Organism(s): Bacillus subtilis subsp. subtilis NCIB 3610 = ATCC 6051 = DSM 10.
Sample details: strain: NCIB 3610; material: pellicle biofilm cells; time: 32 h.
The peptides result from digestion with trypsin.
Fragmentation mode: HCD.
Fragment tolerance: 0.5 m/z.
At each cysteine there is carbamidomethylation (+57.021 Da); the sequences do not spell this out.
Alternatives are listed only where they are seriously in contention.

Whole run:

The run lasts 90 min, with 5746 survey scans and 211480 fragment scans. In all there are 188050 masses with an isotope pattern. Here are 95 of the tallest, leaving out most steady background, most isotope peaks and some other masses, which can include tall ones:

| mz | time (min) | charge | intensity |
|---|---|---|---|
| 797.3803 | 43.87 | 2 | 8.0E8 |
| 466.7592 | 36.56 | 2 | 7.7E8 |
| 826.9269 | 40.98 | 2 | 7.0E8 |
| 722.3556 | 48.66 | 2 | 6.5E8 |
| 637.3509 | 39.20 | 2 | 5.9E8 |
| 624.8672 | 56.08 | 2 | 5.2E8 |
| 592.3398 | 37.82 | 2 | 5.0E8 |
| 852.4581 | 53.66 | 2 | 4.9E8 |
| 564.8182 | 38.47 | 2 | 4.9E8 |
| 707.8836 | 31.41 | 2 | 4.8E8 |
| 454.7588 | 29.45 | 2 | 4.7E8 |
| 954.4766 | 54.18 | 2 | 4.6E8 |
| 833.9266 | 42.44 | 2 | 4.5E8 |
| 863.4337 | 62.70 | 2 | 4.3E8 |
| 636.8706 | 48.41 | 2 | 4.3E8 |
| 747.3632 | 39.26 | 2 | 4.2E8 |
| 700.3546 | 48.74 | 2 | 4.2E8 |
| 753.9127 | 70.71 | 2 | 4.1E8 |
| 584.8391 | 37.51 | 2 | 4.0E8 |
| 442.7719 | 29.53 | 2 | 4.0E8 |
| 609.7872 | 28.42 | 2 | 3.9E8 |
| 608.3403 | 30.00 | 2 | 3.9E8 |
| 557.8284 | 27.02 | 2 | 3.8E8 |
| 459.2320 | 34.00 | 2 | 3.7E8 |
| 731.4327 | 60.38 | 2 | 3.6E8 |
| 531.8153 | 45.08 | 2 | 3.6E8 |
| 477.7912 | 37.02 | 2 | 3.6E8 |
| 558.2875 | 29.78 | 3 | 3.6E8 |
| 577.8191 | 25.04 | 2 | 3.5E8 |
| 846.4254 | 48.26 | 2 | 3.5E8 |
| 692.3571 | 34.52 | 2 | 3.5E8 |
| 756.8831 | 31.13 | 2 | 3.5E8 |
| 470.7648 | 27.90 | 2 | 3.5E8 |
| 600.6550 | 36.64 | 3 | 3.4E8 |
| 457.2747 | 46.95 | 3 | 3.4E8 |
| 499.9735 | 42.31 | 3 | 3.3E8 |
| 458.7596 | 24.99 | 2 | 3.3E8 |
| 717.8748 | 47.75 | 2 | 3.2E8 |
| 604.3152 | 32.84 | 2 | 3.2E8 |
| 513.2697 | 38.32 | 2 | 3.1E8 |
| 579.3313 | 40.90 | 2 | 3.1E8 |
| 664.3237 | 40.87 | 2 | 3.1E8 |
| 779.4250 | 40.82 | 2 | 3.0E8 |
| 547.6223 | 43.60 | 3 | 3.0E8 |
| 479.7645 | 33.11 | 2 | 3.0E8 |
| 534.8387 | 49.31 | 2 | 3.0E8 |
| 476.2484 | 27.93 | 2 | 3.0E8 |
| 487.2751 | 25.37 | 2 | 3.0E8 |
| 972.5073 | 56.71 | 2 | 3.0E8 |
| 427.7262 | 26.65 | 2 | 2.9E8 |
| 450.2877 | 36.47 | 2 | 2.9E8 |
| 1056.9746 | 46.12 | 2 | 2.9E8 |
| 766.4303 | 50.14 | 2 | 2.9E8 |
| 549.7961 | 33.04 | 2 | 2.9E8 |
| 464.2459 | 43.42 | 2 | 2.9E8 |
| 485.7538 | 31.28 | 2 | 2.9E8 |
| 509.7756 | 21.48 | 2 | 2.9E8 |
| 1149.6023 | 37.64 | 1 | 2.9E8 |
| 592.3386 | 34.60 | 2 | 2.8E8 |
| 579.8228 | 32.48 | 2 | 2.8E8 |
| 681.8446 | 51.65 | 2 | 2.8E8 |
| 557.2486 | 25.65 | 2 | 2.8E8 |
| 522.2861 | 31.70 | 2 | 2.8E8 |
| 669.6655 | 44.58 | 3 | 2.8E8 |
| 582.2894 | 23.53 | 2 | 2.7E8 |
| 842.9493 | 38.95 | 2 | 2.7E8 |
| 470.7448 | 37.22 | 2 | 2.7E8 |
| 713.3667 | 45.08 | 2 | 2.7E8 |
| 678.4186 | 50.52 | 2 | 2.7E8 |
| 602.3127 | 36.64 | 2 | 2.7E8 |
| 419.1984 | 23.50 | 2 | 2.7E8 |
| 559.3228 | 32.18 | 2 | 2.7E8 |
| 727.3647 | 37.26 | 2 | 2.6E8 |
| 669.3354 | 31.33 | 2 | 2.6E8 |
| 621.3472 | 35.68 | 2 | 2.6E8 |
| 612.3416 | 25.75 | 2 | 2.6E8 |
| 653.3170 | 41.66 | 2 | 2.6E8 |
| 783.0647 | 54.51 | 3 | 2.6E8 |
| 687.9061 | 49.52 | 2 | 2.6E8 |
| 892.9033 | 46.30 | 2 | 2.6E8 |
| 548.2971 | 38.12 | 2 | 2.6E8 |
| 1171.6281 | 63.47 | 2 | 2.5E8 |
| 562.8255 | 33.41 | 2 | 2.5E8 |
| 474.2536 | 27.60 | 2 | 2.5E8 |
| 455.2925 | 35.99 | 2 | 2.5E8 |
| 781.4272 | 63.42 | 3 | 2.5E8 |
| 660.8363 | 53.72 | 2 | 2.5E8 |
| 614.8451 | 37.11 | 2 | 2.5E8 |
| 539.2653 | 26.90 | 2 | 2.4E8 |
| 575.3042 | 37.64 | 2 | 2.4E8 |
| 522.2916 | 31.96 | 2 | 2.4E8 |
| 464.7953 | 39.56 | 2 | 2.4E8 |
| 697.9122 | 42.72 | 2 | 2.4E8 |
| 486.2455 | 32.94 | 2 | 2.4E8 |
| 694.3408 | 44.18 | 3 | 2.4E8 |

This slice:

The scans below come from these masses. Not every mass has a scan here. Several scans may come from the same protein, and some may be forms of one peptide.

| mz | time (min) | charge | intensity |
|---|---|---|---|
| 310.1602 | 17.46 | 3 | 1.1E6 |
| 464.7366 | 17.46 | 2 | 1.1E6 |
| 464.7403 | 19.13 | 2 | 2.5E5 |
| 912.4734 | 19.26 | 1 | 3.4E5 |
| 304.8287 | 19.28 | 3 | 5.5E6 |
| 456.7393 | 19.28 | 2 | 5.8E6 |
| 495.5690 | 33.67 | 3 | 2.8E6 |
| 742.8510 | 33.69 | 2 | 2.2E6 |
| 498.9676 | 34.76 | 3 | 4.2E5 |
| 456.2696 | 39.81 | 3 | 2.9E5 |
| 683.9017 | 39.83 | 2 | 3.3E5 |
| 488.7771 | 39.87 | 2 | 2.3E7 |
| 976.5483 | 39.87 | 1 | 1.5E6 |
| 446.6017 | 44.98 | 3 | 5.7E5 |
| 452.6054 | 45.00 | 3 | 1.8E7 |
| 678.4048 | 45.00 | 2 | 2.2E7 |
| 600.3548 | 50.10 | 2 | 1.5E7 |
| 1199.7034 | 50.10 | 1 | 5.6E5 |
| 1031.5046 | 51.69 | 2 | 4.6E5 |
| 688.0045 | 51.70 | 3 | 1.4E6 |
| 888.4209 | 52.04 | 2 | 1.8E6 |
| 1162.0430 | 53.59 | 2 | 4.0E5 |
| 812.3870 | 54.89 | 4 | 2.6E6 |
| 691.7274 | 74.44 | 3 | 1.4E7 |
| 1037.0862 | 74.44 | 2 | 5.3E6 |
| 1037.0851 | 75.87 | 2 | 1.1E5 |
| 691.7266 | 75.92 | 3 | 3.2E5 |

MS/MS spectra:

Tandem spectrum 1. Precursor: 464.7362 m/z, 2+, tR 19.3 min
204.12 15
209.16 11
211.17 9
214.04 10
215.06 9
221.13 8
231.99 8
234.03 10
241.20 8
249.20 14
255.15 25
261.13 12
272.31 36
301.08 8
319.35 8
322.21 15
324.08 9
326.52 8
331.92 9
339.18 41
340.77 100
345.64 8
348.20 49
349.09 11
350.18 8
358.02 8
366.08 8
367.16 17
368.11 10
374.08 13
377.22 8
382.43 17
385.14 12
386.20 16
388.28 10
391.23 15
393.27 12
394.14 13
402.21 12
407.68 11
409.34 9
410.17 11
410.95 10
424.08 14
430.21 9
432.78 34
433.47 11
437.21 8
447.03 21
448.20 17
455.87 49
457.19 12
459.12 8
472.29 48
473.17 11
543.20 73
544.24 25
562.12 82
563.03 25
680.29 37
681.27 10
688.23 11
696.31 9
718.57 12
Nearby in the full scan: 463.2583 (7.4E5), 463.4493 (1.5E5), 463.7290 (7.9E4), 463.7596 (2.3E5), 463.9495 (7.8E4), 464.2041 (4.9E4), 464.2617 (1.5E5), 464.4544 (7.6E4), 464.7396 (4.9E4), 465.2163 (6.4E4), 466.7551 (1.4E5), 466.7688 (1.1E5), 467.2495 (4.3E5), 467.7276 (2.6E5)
Matched peaks: 385.14 -> y3 +IPR, 472.29 -> y4 +S, 543.20 -> y5 +A, 680.29 -> y6 +H, 340.77 -> y6++, 249.20 -> b2 +M[Oxidation]T, 386.20 -> b3 +H, 457.19 -> b4 +A, 231.99 -> b2-NH3, 221.13 -> a2, 358.02 -> a3, 272.31 -> y2 or y5++, 455.87 -> precursor-H2O++, 473.17 -> y4 M+1, 681.27 -> y6 M+1
Top hit: M[Oxidation]THASIPR (99%)
Source protein: Cystathionine gamma-lyase (mccB, O05394)

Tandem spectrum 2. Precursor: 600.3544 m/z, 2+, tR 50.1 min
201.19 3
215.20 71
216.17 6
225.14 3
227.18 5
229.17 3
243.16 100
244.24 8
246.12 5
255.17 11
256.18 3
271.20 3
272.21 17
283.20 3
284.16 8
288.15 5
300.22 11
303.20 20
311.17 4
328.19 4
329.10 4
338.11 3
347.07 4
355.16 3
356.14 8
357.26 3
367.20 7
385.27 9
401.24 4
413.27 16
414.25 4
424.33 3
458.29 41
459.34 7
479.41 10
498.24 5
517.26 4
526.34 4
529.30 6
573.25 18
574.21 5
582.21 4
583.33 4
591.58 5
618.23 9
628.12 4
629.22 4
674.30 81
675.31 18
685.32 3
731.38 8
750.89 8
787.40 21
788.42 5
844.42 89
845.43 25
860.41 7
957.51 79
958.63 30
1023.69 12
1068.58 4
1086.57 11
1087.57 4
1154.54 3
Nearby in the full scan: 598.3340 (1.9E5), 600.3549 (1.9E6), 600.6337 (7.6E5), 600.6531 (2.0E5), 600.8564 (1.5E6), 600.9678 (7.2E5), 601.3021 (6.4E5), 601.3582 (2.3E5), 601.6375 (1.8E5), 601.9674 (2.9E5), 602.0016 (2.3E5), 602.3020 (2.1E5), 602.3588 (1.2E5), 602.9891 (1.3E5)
Matched peaks: 288.15 -> y2 +IR, 401.24 -> y3 +L, 458.29 -> y4 +G, 573.25 -> y5 +D, 674.30 -> y6 +T, 787.40 -> y7 +I, 844.42 -> y8 +G, 957.51 -> y9 +L, 479.41 -> y9++, 1086.57 -> y10 +E, 243.16 -> b2 +LE, 356.14 -> b3 +L, 413.27 -> b4 +G, 526.34 -> b5 +I, 271.20 -> y2-NH3, 1068.58 -> y10-H2O, 225.14 -> b2-H2O, 338.11 -> b3-H2O, 215.20 -> a2, 328.19 -> a3, 498.24 -> a5, 385.27 -> a4 or y7-H2O++, 414.25 -> b4 M+1, 459.34 -> y4 M+1, 574.21 -> y5 M+1, 675.31 -> y6 M+1, 788.42 -> y7 M+1, 845.43 -> y8 M+1, 958.63 -> y9 M+1, 1087.57 -> y10 M+1
Top hit: LELGITDGLIR (99%)
Source protein: Cystathionine gamma-lyase (mccB, O05394)

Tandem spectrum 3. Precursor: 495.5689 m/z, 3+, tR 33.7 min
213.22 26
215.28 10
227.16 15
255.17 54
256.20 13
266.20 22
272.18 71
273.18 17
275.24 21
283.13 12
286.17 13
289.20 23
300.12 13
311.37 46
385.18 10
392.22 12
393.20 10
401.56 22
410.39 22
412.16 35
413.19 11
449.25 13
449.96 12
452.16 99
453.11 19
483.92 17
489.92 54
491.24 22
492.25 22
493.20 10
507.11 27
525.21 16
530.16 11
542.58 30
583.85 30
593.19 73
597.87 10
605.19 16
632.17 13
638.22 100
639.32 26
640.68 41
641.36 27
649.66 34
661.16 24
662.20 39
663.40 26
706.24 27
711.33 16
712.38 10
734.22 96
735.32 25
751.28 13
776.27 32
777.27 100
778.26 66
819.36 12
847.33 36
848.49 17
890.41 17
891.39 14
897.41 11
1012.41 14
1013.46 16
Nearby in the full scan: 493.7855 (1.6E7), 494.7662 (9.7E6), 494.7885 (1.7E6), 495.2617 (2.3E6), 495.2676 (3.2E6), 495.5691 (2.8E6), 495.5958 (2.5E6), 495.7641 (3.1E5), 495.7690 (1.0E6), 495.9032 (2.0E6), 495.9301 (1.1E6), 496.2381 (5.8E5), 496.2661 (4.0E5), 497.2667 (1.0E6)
Matched peaks: 289.20 -> y2 +NR, 452.16 -> y3 +Y, 638.22 -> y4 +W, 751.28 -> y5 +I, 640.68 -> y9++, 605.19 -> b5, 734.22 -> b6 +E, 847.33 -> b7 +I, 489.92 -> precursor-H2O+++, 453.11 -> y3 M+1, 639.32 -> y4 M+1, 735.32 -> b6 M+1, 848.49 -> b7 M+1
Top hit: GFDREEIWYNR (99%)
Source protein: Adapter protein MecA 1 (mecA, P37958)

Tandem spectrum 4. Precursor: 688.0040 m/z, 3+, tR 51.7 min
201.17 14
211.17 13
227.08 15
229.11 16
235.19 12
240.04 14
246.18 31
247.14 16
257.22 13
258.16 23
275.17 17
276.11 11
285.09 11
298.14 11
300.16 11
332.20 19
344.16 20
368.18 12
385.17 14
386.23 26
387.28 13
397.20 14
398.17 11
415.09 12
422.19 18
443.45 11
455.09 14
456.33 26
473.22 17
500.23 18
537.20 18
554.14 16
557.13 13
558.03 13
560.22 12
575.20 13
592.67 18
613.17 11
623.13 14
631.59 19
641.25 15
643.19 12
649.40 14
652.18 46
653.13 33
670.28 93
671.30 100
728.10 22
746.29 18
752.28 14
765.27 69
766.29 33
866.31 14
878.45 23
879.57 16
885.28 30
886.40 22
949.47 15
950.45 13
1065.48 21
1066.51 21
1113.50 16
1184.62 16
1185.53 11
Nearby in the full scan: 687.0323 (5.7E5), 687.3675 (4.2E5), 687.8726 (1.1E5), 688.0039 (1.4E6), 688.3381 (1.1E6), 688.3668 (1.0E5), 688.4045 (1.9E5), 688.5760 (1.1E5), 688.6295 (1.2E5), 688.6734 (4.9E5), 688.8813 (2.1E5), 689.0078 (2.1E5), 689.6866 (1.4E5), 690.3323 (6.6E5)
Matched peaks: 275.17 -> y2 +QK, 422.19 -> y3 +F, 537.20 -> y4 +D, 652.18 -> y5 +D, 765.27 -> y6 +L, 878.45 -> y7 +L, 949.47 -> y8 +A, 386.23 -> b3 +KQE, 554.14 -> b5 +PA, 641.25 -> b6 +S, 885.28 -> b8 +ED, 443.45 -> b8++, 1113.50 -> b10 +LD, 557.13 -> b10++, 1184.62 -> b11 +A, 592.67 -> b11++, 649.40 -> b12++ +L, 240.04 -> b2-NH3, 368.18 -> b3-H2O, 752.28 -> b7-H2O, 229.11 -> a2, 257.22 -> b2 or y2-H2O, 766.29 -> y6 M+1, 879.57 -> y7 M+1, 1185.53 -> b11 M+1
Top hit: KQEPASEDLDALLDDFQK (99%)
Source protein: Adapter protein MecA 1 (mecA, P37958)

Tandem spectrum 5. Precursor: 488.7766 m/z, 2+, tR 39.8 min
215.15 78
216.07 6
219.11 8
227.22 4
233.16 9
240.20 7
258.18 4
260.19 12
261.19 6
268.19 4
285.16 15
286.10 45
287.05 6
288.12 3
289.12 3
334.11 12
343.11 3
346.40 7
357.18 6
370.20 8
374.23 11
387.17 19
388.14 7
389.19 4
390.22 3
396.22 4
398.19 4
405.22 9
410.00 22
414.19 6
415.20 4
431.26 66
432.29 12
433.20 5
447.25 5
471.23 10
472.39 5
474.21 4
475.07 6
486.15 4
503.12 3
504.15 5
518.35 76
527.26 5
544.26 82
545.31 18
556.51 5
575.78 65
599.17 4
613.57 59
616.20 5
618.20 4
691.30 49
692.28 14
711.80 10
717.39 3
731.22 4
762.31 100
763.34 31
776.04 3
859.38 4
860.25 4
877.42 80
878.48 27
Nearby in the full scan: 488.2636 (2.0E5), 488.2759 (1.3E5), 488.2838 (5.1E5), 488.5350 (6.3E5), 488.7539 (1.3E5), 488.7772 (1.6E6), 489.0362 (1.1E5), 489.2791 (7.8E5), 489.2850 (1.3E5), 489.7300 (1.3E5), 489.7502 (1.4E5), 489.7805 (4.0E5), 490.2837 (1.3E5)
Matched peaks: 260.19 -> y2 +LK, 374.23 -> y3 +N, 431.26 -> y4 +G, 544.26 -> y5 +L, 691.30 -> y6 +F, 762.31 -> y7 +A, 877.42 -> y8 +D, 215.15 -> b2 +VD, 286.10 -> b3 +A, 433.20 -> b4 +F, 717.39 -> b7 +LGN, 357.18 -> y3-NH3, 414.19 -> y4-NH3, 527.26 -> y5-NH3, 859.38 -> y8-H2O, 268.19 -> b3-H2O, 258.18 -> a3, 405.22 -> a4, 432.29 -> y4 M+1, 545.31 -> y5 M+1, 692.28 -> y6 M+1, 763.34 -> y7 M+1, 878.48 -> y8 M+1
Top hit: VDAFLGNLK (99%)
Source protein: Cystathionine gamma-lyase (mccB, O05394)

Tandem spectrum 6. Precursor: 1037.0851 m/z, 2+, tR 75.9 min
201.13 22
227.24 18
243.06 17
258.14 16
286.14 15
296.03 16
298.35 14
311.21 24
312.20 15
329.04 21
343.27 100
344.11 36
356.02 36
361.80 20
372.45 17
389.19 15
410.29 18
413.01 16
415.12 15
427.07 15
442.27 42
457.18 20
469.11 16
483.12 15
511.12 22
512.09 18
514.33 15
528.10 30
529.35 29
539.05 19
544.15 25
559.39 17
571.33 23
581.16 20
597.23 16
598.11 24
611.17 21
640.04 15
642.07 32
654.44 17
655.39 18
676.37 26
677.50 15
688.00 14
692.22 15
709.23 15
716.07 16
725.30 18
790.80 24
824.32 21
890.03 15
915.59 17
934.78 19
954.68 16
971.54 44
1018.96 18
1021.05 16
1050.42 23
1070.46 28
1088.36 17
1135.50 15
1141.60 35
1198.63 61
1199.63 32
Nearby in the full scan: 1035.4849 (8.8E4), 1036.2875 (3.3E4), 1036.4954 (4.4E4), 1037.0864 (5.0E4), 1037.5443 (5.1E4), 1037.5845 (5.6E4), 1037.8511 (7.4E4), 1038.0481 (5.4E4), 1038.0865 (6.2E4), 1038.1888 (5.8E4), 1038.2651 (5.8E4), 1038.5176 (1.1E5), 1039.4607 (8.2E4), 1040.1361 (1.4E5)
Matched peaks: 343.27 -> y3 +PAR, 442.27 -> y4 +V, 529.35 -> y5 +S, 971.54 -> y9, 1070.46 -> y10 +V, 1141.60 -> y11 +A, 571.33 -> y11++, 1198.63 -> y12 +G, 243.06 -> b2-H2O, 457.18 -> b4-H2O, 1199.63 -> y12 M+1
Top hit: LFTIAESLGAVESLISVPAR (90%)
Source protein: Cystathionine gamma-lyase (mccB, O05394)

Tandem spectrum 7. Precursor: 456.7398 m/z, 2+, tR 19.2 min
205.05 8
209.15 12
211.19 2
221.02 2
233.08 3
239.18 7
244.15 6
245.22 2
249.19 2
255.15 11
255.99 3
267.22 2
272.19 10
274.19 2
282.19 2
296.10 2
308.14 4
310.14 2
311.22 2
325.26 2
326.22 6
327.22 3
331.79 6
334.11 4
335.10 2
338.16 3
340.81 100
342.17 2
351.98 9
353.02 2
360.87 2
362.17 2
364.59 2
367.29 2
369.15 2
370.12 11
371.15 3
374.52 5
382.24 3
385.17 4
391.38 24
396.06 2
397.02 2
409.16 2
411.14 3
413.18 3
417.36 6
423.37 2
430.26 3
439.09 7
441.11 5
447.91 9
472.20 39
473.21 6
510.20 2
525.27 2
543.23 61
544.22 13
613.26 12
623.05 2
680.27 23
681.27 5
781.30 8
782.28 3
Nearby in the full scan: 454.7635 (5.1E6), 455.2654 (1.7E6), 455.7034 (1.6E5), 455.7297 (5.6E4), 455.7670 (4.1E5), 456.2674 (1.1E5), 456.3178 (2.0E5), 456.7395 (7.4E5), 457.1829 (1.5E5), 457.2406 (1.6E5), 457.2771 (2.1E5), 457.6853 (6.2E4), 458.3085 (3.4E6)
Relative to scan 1, this peptide measures about 15.99 Da lighter. Recurring here: that scan's y3, y4, y5, y6 and y6++. Moved by the same mass: scan 1's b2 to 233.08, b3 to 370.12, b4 to 441.11.
Matched peaks: 272.19 -> y2 +PR, 385.17 -> y3 +I, 472.20 -> y4 +S, 543.23 -> y5 +A, 680.27 -> y6 +H, 340.81 -> y6++, 781.30 -> y7 +T, 391.38 -> y7++, 233.08 -> b2 +MT, 370.12 -> b3 +H, 441.11 -> b4 +A, 255.15 -> y2-NH3, 351.98 -> b3-H2O, 510.20 -> b5-H2O, 205.05 -> a2, 342.17 -> a3, 613.26 -> a6, 447.91 -> precursor-H2O++, 353.02 -> b3-H2O M+1, 371.15 -> b3 M+1, 473.21 -> y4 M+1, 544.22 -> y5 M+1, 681.27 -> y6 M+1, 782.28 -> y7 M+1
Top hit: MTHASIPR (99%)
Source protein: Cystathionine gamma-lyase (mccB, O05394)

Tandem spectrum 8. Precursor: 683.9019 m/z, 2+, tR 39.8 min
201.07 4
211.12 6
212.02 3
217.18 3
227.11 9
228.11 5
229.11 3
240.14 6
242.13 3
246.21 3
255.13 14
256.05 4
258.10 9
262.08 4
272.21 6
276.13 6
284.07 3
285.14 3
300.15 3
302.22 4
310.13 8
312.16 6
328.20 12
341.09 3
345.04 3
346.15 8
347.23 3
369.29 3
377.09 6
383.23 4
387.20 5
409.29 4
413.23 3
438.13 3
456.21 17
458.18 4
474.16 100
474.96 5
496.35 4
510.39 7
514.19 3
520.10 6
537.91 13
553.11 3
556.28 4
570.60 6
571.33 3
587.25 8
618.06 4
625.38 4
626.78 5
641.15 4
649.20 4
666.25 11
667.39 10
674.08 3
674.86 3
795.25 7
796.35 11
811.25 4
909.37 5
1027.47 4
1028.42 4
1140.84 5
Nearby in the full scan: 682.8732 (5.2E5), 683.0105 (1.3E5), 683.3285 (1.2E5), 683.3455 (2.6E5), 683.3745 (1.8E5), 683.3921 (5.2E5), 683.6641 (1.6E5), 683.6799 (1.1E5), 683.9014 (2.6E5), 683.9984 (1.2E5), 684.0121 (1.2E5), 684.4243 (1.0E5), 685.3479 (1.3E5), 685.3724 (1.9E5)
Matched peaks: 1027.47 -> y9, 227.11 -> b2 +LI, 556.28 -> b5 +ISE, 242.13 -> y2-H2O, 409.29 -> b4-H2O, 312.16 -> a3
Top hit: LIISEHALETIK (90%)
Source protein: Adapter protein MecA 1 (mecA, P37958)

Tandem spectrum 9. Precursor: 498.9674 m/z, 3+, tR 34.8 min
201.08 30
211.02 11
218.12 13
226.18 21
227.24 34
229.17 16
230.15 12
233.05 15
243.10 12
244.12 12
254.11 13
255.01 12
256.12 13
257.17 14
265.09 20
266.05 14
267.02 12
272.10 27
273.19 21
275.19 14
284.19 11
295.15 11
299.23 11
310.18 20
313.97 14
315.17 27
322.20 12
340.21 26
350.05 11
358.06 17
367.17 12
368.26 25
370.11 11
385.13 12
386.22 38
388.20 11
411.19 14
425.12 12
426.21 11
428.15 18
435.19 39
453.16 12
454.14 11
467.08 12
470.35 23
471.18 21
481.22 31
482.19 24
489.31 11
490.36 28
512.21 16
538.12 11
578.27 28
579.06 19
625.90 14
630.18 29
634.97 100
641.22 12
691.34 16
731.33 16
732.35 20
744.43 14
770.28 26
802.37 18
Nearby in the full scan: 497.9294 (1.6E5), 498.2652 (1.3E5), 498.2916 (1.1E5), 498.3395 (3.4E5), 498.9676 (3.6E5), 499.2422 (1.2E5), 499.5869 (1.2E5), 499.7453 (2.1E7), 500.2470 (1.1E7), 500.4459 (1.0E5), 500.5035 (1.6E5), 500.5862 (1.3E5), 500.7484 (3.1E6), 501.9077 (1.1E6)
Matched peaks: 275.19 -> y2 +KK, 388.20 -> y3 +I, 489.31 -> y4 +T, 731.33 -> y6 +LE, 802.37 -> y7 +A, 470.35 -> y8++ +H, 578.27 -> y10++ +SE, 386.22 -> y10+++, 634.97 -> y11++ +I, 691.34 -> y12++ +I, 227.24 -> b2 +LI, 340.21 -> b3 +I, 322.20 -> b3-H2O
Top hit: LIISEHALETIKK (99%)
Source protein: Adapter protein MecA 1 (mecA, P37958)

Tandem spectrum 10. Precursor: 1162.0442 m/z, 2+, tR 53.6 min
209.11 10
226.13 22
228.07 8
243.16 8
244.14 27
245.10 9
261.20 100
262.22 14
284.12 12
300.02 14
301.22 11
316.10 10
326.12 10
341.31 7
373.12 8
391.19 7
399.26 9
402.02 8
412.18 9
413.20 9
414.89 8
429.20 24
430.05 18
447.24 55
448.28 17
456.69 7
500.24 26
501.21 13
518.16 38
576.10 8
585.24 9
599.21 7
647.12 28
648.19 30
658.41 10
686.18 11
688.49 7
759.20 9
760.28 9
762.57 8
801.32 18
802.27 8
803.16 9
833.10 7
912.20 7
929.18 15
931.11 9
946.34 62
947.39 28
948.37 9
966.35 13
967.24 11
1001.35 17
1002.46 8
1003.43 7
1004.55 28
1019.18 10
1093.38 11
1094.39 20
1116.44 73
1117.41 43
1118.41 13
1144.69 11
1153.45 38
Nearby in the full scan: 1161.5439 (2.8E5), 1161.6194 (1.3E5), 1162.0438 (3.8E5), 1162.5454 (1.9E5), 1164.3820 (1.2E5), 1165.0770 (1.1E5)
Matched peaks: no assignments
Top hit: unassigned

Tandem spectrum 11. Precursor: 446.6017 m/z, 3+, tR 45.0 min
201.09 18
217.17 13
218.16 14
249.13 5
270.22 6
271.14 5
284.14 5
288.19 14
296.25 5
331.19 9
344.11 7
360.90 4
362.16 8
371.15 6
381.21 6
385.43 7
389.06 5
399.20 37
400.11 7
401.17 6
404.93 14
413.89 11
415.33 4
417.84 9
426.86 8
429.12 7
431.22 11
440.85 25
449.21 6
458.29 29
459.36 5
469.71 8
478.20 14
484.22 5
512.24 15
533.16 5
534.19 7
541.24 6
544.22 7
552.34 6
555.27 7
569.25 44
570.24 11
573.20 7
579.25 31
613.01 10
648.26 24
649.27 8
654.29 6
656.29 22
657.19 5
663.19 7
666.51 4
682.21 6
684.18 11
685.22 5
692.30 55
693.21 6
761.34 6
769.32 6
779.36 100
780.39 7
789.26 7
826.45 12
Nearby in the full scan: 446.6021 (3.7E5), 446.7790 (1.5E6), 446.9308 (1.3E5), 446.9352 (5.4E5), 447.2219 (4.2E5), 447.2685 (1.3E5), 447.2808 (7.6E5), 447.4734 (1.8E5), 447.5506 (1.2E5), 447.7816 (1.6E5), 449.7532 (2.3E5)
Matched peaks: 288.19 -> y2 +IR, 201.09 -> y3++ +L, 458.29 -> y4 +G, 656.29 -> y6 +T[Dehydrated]D, 826.45 -> y8 +GI, 413.89 -> y8++, 399.20 -> b3 +RLE, 512.24 -> b4 +L, 569.25 -> b5 +G, 555.27 -> y5-H2O, 404.93 -> y8-H2O++, 381.21 -> b3-H2O, 400.11 -> b3 M+1, 459.36 -> y4 M+1, 570.24 -> b5 M+1, 657.19 -> y6 M+1
Top hit: RLELGIT[Dehydrated]DGLIR (70%); RLELGITD[Dehydrated]GLIR (20%)
Source protein: Cystathionine gamma-lyase (mccB, O05394)

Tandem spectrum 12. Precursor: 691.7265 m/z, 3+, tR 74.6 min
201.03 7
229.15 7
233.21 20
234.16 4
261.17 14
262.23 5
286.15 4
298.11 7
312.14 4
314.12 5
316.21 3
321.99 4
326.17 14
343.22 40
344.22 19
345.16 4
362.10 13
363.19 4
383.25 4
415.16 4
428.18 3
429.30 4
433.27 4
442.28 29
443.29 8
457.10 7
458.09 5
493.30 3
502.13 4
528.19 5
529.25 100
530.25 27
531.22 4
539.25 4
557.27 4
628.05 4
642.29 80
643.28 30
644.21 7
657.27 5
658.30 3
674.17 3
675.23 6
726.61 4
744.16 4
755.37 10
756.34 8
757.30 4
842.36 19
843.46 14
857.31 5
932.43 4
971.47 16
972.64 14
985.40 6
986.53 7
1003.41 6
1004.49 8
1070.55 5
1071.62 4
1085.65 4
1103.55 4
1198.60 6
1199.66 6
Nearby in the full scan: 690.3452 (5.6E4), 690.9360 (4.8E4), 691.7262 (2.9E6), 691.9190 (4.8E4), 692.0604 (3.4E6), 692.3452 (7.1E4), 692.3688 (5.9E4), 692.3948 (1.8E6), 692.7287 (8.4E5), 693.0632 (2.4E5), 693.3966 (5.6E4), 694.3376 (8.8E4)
Same neutral mass as scan 6, in a different charge state. Recurring here: that scan's y3, y4, y5, y9, y10 and y12.
Matched peaks: 343.22 -> y3 +PAR, 442.28 -> y4 +V, 529.25 -> y5 +S, 642.29 -> y6 +I, 755.37 -> y7 +L, 842.36 -> y8 +S, 971.47 -> y9 +E, 1070.55 -> y10 +V, 1198.60 -> y12 +GA, 261.17 -> b2 +LF, 362.10 -> b3 +T, 675.23 -> b6 +IAE, 932.43 -> b9 +SLG, 1003.41 -> b10 +A, 326.17 -> y3-NH3, 657.27 -> b6-H2O, 233.21 -> a2, 363.19 -> b3 M+1, 443.29 -> y4 M+1, 530.25 -> y5 M+1, 643.28 -> y6 M+1, 1071.62 -> y10 M+1
Top hit: LFTIAESLGAVESLISVPAR (99%)
Source protein: Cystathionine gamma-lyase (mccB, O05394)

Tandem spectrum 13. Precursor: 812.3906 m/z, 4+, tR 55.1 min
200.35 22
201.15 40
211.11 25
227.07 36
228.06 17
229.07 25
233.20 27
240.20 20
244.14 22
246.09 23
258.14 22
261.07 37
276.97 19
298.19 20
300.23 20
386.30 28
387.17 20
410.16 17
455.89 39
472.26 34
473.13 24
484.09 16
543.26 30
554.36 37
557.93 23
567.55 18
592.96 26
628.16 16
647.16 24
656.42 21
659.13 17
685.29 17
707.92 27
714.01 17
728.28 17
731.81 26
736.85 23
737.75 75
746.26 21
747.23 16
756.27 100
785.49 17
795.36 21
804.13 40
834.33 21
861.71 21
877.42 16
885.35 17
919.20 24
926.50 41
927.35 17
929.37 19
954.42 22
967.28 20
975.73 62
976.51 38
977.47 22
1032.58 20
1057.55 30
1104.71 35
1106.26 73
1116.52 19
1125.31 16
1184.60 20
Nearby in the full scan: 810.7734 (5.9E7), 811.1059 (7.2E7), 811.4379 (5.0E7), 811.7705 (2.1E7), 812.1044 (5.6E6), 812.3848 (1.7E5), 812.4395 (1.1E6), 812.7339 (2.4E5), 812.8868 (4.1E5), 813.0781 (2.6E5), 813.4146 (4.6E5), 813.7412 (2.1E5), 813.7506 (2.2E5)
Relative to scan 4, this peptide measures about 1184.54 Da heavier. The peaks in common include that scan's b3, b5, b8, b11 and b11++.
Matched peaks: 647.16 -> y5, 746.26 -> y6 +V, 804.13 -> y13++, 861.71 -> y14++ +D, 919.20 -> y15++ +D, 975.73 -> y16++ +L, 1125.31 -> y19++ +DAL, 386.30 -> b3 +KQE, 554.36 -> b5 +PA, 885.35 -> b8 +SED, 1184.60 -> b11 +LDA, 592.96 -> b11++, 240.20 -> b2-NH3
Top hit: KQEPASEDLDALLDDFQKEEQAVNQEEK (90%)
Source protein: Adapter protein MecA 1 (mecA, P37958)

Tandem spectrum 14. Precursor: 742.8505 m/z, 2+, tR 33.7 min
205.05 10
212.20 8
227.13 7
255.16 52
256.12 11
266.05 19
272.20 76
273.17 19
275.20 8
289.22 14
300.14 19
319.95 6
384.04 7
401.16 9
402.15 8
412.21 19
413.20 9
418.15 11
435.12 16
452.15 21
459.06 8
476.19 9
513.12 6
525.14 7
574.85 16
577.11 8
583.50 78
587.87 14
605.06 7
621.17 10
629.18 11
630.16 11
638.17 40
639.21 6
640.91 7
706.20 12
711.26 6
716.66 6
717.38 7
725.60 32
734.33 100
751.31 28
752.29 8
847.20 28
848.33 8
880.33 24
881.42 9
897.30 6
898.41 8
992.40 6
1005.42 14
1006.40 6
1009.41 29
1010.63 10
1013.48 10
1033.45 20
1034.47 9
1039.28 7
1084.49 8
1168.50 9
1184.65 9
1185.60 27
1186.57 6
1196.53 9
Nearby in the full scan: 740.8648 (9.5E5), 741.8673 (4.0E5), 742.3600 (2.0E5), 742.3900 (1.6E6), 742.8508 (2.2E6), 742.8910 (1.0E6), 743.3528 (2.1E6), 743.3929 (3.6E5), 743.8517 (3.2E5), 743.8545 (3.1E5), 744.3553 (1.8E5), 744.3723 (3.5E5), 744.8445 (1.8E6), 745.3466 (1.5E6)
Same neutral mass as scan 3, in a different charge state and at about the same time. The peaks in common include that scan's b5, b7, y2, y3, y4, y5 and y9++.
Matched peaks: 289.22 -> y2 +NR, 452.15 -> y3 +Y, 638.17 -> y4 +W, 751.31 -> y5 +I, 880.33 -> y6 +E, 1009.41 -> y7 +E, 583.50 -> y8++ +R, 640.91 -> y9++ +D, 205.05 -> b2 +GF, 319.95 -> b3 +D, 476.19 -> b4 +R, 605.06 -> b5 +E, 847.20 -> b7 +EI, 1033.45 -> b8 +W, 1196.53 -> b9 +Y, 435.12 -> y3-NH3, 621.17 -> y4-NH3, 992.40 -> y7-NH3, 459.06 -> b4-NH3, 577.11 -> a5, 706.20 -> a6, 1005.42 -> a8, 1168.50 -> a9, 639.21 -> y4 M+1, 752.29 -> y5 M+1, 848.33 -> b7 M+1, 881.42 -> y6 M+1, 1034.47 -> b8 M+1
Top hit: GFDREEIWYNR (99%)
Source protein: Adapter protein MecA 1 (mecA, P37958)

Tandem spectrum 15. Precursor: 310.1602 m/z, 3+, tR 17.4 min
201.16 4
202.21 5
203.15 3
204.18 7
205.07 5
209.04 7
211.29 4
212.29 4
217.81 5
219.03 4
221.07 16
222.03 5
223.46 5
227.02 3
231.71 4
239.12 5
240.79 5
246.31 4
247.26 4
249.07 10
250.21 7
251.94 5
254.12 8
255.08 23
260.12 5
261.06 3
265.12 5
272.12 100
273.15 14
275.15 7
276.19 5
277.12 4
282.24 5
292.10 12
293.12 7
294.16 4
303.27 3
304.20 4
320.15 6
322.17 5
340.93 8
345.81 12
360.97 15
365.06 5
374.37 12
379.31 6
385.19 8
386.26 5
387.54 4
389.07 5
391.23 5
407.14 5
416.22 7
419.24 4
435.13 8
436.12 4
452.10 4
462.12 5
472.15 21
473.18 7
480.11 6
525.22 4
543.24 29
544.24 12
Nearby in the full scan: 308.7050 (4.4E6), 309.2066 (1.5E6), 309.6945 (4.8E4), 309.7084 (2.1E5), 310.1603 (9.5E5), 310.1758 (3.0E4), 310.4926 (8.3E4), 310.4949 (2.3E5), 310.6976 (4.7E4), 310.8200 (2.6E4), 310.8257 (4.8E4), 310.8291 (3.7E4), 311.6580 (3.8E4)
The same neutral mass as scan 1, at another charge, but 2 min earlier. The peaks in common include scan 1's b2, y3, y4, y5 and y6++.
Matched peaks: 272.12 -> y2 +PR, 385.19 -> y3 +I, 472.15 -> y4 +S, 543.24 -> y5 +A, 340.93 -> y6++ +H, 249.07 -> b2 +M[Oxidation]T, 255.08 -> y2-NH3, 221.07 -> a2, 473.18 -> y4 M+1
Top hit: M[Oxidation]THASIPR (99%)
Source protein: Cystathionine gamma-lyase (mccB, O05394)

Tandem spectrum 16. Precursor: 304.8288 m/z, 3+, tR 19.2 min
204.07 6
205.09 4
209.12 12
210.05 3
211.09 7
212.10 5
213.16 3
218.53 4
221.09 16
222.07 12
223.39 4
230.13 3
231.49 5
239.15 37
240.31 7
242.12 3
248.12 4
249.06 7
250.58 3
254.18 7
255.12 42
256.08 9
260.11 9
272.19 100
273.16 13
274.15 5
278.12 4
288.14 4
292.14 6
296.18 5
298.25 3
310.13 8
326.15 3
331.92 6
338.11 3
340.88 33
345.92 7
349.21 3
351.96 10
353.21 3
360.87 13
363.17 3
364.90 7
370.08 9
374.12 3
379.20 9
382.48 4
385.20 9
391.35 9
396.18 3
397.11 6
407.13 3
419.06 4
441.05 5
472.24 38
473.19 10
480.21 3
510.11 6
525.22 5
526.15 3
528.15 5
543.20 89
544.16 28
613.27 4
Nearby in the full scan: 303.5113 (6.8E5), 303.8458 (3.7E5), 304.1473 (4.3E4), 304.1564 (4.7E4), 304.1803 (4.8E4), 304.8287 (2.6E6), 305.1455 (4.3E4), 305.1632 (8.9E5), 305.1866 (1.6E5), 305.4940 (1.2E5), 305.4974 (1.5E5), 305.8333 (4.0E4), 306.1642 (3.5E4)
Same neutral mass as scan 7, at another charge and at about the same time. Shared peaks include that scan's b3, b4, y3, y4, y5, y6++ and y7++.
Matched peaks: 385.20 -> y3 +IPR, 472.24 -> y4 +S, 543.20 -> y5 +A, 340.88 -> y6++ +H, 391.35 -> y7++ +T, 370.08 -> b3 +MTH, 441.05 -> b4 +A, 221.09 -> b4++, 528.15 -> b5 +S, 360.87 -> b7-H2O++, 255.12 -> y2-NH3 or y7-H2O+++, 272.19 -> y2 or y5++, 473.19 -> y4 M+1, 544.16 -> y5 M+1
Top hit: MTHASIPR (99%)
Source protein: Cystathionine gamma-lyase (mccB, O05394)

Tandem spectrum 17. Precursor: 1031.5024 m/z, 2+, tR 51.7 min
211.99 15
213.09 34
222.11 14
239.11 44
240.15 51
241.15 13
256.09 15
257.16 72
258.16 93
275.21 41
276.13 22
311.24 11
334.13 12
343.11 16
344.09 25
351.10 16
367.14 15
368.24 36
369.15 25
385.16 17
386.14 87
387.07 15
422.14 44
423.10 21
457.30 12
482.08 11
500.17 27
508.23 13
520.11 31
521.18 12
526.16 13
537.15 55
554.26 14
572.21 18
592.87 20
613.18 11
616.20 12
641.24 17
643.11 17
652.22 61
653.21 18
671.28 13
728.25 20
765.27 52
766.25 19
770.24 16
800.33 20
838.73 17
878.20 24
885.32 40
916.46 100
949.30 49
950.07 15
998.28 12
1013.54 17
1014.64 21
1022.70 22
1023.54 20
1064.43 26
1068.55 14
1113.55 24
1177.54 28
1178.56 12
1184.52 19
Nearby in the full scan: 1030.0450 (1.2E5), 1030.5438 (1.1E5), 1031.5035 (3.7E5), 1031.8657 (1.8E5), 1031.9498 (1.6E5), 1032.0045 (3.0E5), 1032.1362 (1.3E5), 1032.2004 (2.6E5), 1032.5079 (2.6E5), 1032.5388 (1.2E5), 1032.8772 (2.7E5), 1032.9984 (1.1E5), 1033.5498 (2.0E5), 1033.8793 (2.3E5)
The same neutral mass as scan 4, in a different charge state and at about the same time. Recurring here: that scan's b11, b11++, y2, y3, y4, y5, y6 and y8.
Matched peaks: 275.21 -> y2 +QK, 422.14 -> y3 +F, 537.15 -> y4 +D, 652.22 -> y5 +D, 765.27 -> y6 +L, 949.30 -> y8 +AL, 1064.43 -> y9 +D, 1177.54 -> y10 +L, 257.16 -> b2 +KQ, 386.14 -> b3 +E, 554.26 -> b5 +PA, 641.24 -> b6 +S, 770.24 -> b7 +E, 885.32 -> b8 +D, 998.28 -> b9 +L, 1113.55 -> b10 +D, 1184.52 -> b11 +A, 592.87 -> b11++, 239.11 -> b2-H2O, 240.15 -> b2-NH3, 526.16 -> a5, 613.18 -> a6, 1022.70 -> precursor-H2O++, 387.07 -> b3 M+1, 653.21 -> y5 M+1, 766.25 -> y6 M+1, 1178.56 -> y10 M+1
Top hit: KQEPASEDLDALLDDFQK (99%)
Source protein: Adapter protein MecA 1 (mecA, P37958)

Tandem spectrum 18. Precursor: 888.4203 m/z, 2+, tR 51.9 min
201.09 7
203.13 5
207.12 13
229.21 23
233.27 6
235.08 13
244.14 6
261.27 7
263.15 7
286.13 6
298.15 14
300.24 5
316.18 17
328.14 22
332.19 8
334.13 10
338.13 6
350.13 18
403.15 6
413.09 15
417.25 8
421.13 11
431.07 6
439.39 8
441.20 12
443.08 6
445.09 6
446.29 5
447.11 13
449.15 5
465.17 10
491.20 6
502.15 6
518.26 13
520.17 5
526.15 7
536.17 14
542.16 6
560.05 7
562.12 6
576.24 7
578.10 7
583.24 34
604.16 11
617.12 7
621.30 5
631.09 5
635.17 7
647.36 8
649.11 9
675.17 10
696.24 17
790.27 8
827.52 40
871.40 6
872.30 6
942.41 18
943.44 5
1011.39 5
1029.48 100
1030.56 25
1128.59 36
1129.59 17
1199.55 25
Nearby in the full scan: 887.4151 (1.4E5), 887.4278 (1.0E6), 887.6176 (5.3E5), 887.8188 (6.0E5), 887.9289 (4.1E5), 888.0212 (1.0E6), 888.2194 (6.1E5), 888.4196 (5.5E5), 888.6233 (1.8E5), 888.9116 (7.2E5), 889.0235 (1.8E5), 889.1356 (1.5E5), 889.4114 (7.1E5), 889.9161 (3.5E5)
Matched peaks: no assignments
Top hit: no peptide assigned

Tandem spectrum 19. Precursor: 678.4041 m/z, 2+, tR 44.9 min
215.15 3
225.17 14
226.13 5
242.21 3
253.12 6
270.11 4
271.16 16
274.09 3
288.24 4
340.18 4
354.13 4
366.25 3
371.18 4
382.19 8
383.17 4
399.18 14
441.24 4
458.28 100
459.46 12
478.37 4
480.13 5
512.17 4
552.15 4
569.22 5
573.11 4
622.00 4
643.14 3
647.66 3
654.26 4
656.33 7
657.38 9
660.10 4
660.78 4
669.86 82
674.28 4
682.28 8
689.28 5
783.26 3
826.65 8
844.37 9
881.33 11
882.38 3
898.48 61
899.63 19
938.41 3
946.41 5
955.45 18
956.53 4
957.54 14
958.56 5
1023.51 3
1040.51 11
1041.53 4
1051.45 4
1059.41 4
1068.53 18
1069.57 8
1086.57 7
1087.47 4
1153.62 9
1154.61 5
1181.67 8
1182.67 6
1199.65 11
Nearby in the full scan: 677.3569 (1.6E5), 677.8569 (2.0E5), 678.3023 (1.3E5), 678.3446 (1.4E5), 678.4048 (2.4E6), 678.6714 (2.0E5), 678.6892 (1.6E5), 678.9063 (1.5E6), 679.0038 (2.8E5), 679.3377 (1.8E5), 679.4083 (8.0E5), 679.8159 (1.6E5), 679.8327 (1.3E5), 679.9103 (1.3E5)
Relative to scan 2, this peptide measures about 156.10 Da heavier. Shared peaks include scan 2's y2, y4, y6, y8, y9 and y10. Shifted by that mass: scan 2's b2 to 399.18 (b3 here), b3 to 512.17 (b4 here), b4 to 569.22 (b5 here), b5 to 682.28 (b6 here).
Matched peaks: 288.24 -> y2 +IR, 458.28 -> y4 +GL, 674.28 -> y6 +TD, 844.37 -> y8 +GI, 957.54 -> y9 +L, 1086.57 -> y10 +E, 1199.65 -> y11 +L, 399.18 -> b3 +RLE, 512.17 -> b4 +L, 569.22 -> b5 +G, 682.28 -> b6 +I, 898.48 -> b8 +TD, 955.45 -> b9 +G, 1068.53 -> b10 +L, 1181.67 -> b11 +I, 271.16 -> y2-NH3, 441.24 -> y4-NH3, 656.33 -> y6-H2O, 657.38 -> y6-NH3, 253.12 -> b2-NH3, 382.19 -> b3-NH3, 881.33 -> b8-NH3, 938.41 -> b9-NH3, 1051.45 -> b10-NH3, 242.21 -> a2, 371.18 -> a3, 1040.51 -> a10, 1153.62 -> a11, 459.46 -> y4 M+1, 882.38 -> b8-NH3 M+1, 899.63 -> b8 M+1, 956.53 -> b9 M+1, 958.56 -> y9 M+1, 1087.47 -> y10 M+1
Top hit: RLELGITDGLIR (99%)
Source protein: Cystathionine gamma-lyase (mccB, O05394)

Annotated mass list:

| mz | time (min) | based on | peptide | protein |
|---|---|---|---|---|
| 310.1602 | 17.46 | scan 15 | M[Oxidation]THASIPR | mccB |
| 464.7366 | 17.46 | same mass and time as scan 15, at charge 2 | M[Oxidation]THASIPR | mccB |
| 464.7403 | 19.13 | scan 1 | M[Oxidation]THASIPR | mccB |
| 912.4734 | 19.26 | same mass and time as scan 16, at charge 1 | MTHASIPR | mccB |
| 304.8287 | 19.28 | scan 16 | MTHASIPR | mccB |
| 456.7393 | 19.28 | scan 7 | MTHASIPR | mccB |
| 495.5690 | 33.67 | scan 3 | GFDREEIWYNR | mecA |
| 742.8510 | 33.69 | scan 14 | GFDREEIWYNR | mecA |
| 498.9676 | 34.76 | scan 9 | LIISEHALETIKK | mecA |
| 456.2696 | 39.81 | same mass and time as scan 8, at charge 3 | LIISEHALETIK | mecA |
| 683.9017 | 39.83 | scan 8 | LIISEHALETIK | mecA |
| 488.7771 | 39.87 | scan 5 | VDAFLGNLK | mccB |
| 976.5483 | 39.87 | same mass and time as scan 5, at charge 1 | VDAFLGNLK | mccB |
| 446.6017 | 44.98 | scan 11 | RLELGIT[Dehydrated]DGLIR (site uncertain) | mccB |
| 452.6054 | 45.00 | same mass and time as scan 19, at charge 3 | RLELGITDGLIR | mccB |
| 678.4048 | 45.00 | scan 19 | RLELGITDGLIR | mccB |
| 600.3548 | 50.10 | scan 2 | LELGITDGLIR | mccB |
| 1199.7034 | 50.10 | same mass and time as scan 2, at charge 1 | LELGITDGLIR | mccB |
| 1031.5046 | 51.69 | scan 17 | KQEPASEDLDALLDDFQK | mecA |
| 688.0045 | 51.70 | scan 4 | KQEPASEDLDALLDDFQK | mecA |
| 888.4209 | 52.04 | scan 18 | unknown | - |
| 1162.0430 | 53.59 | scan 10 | unknown | - |
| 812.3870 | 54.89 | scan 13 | KQEPASEDLDALLDDFQKEEQAVNQEEK | mecA |
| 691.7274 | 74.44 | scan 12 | LFTIAESLGAVESLISVPAR | mccB |
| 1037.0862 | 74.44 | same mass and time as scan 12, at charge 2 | LFTIAESLGAVESLISVPAR | mccB |
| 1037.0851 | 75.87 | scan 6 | LFTIAESLGAVESLISVPAR | mccB |
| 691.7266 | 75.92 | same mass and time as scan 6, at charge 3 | LFTIAESLGAVESLISVPAR | mccB |

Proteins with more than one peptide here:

- Scans 1, 2, 5, 6, 7, 11, 12, 15, 16 and 19: 5 peptides of Cystathionine gamma-lyase (mccB, O05394). These scans cover residues 307-343 and 346-357 of its 379 residues.
- Scans 3, 4, 8, 9, 13, 14 and 17: 5 peptides of Adapter protein MecA 1 (mecA, P37958). These scans cover residues 24-34, 96-123 and 202-214 of its 218 residues.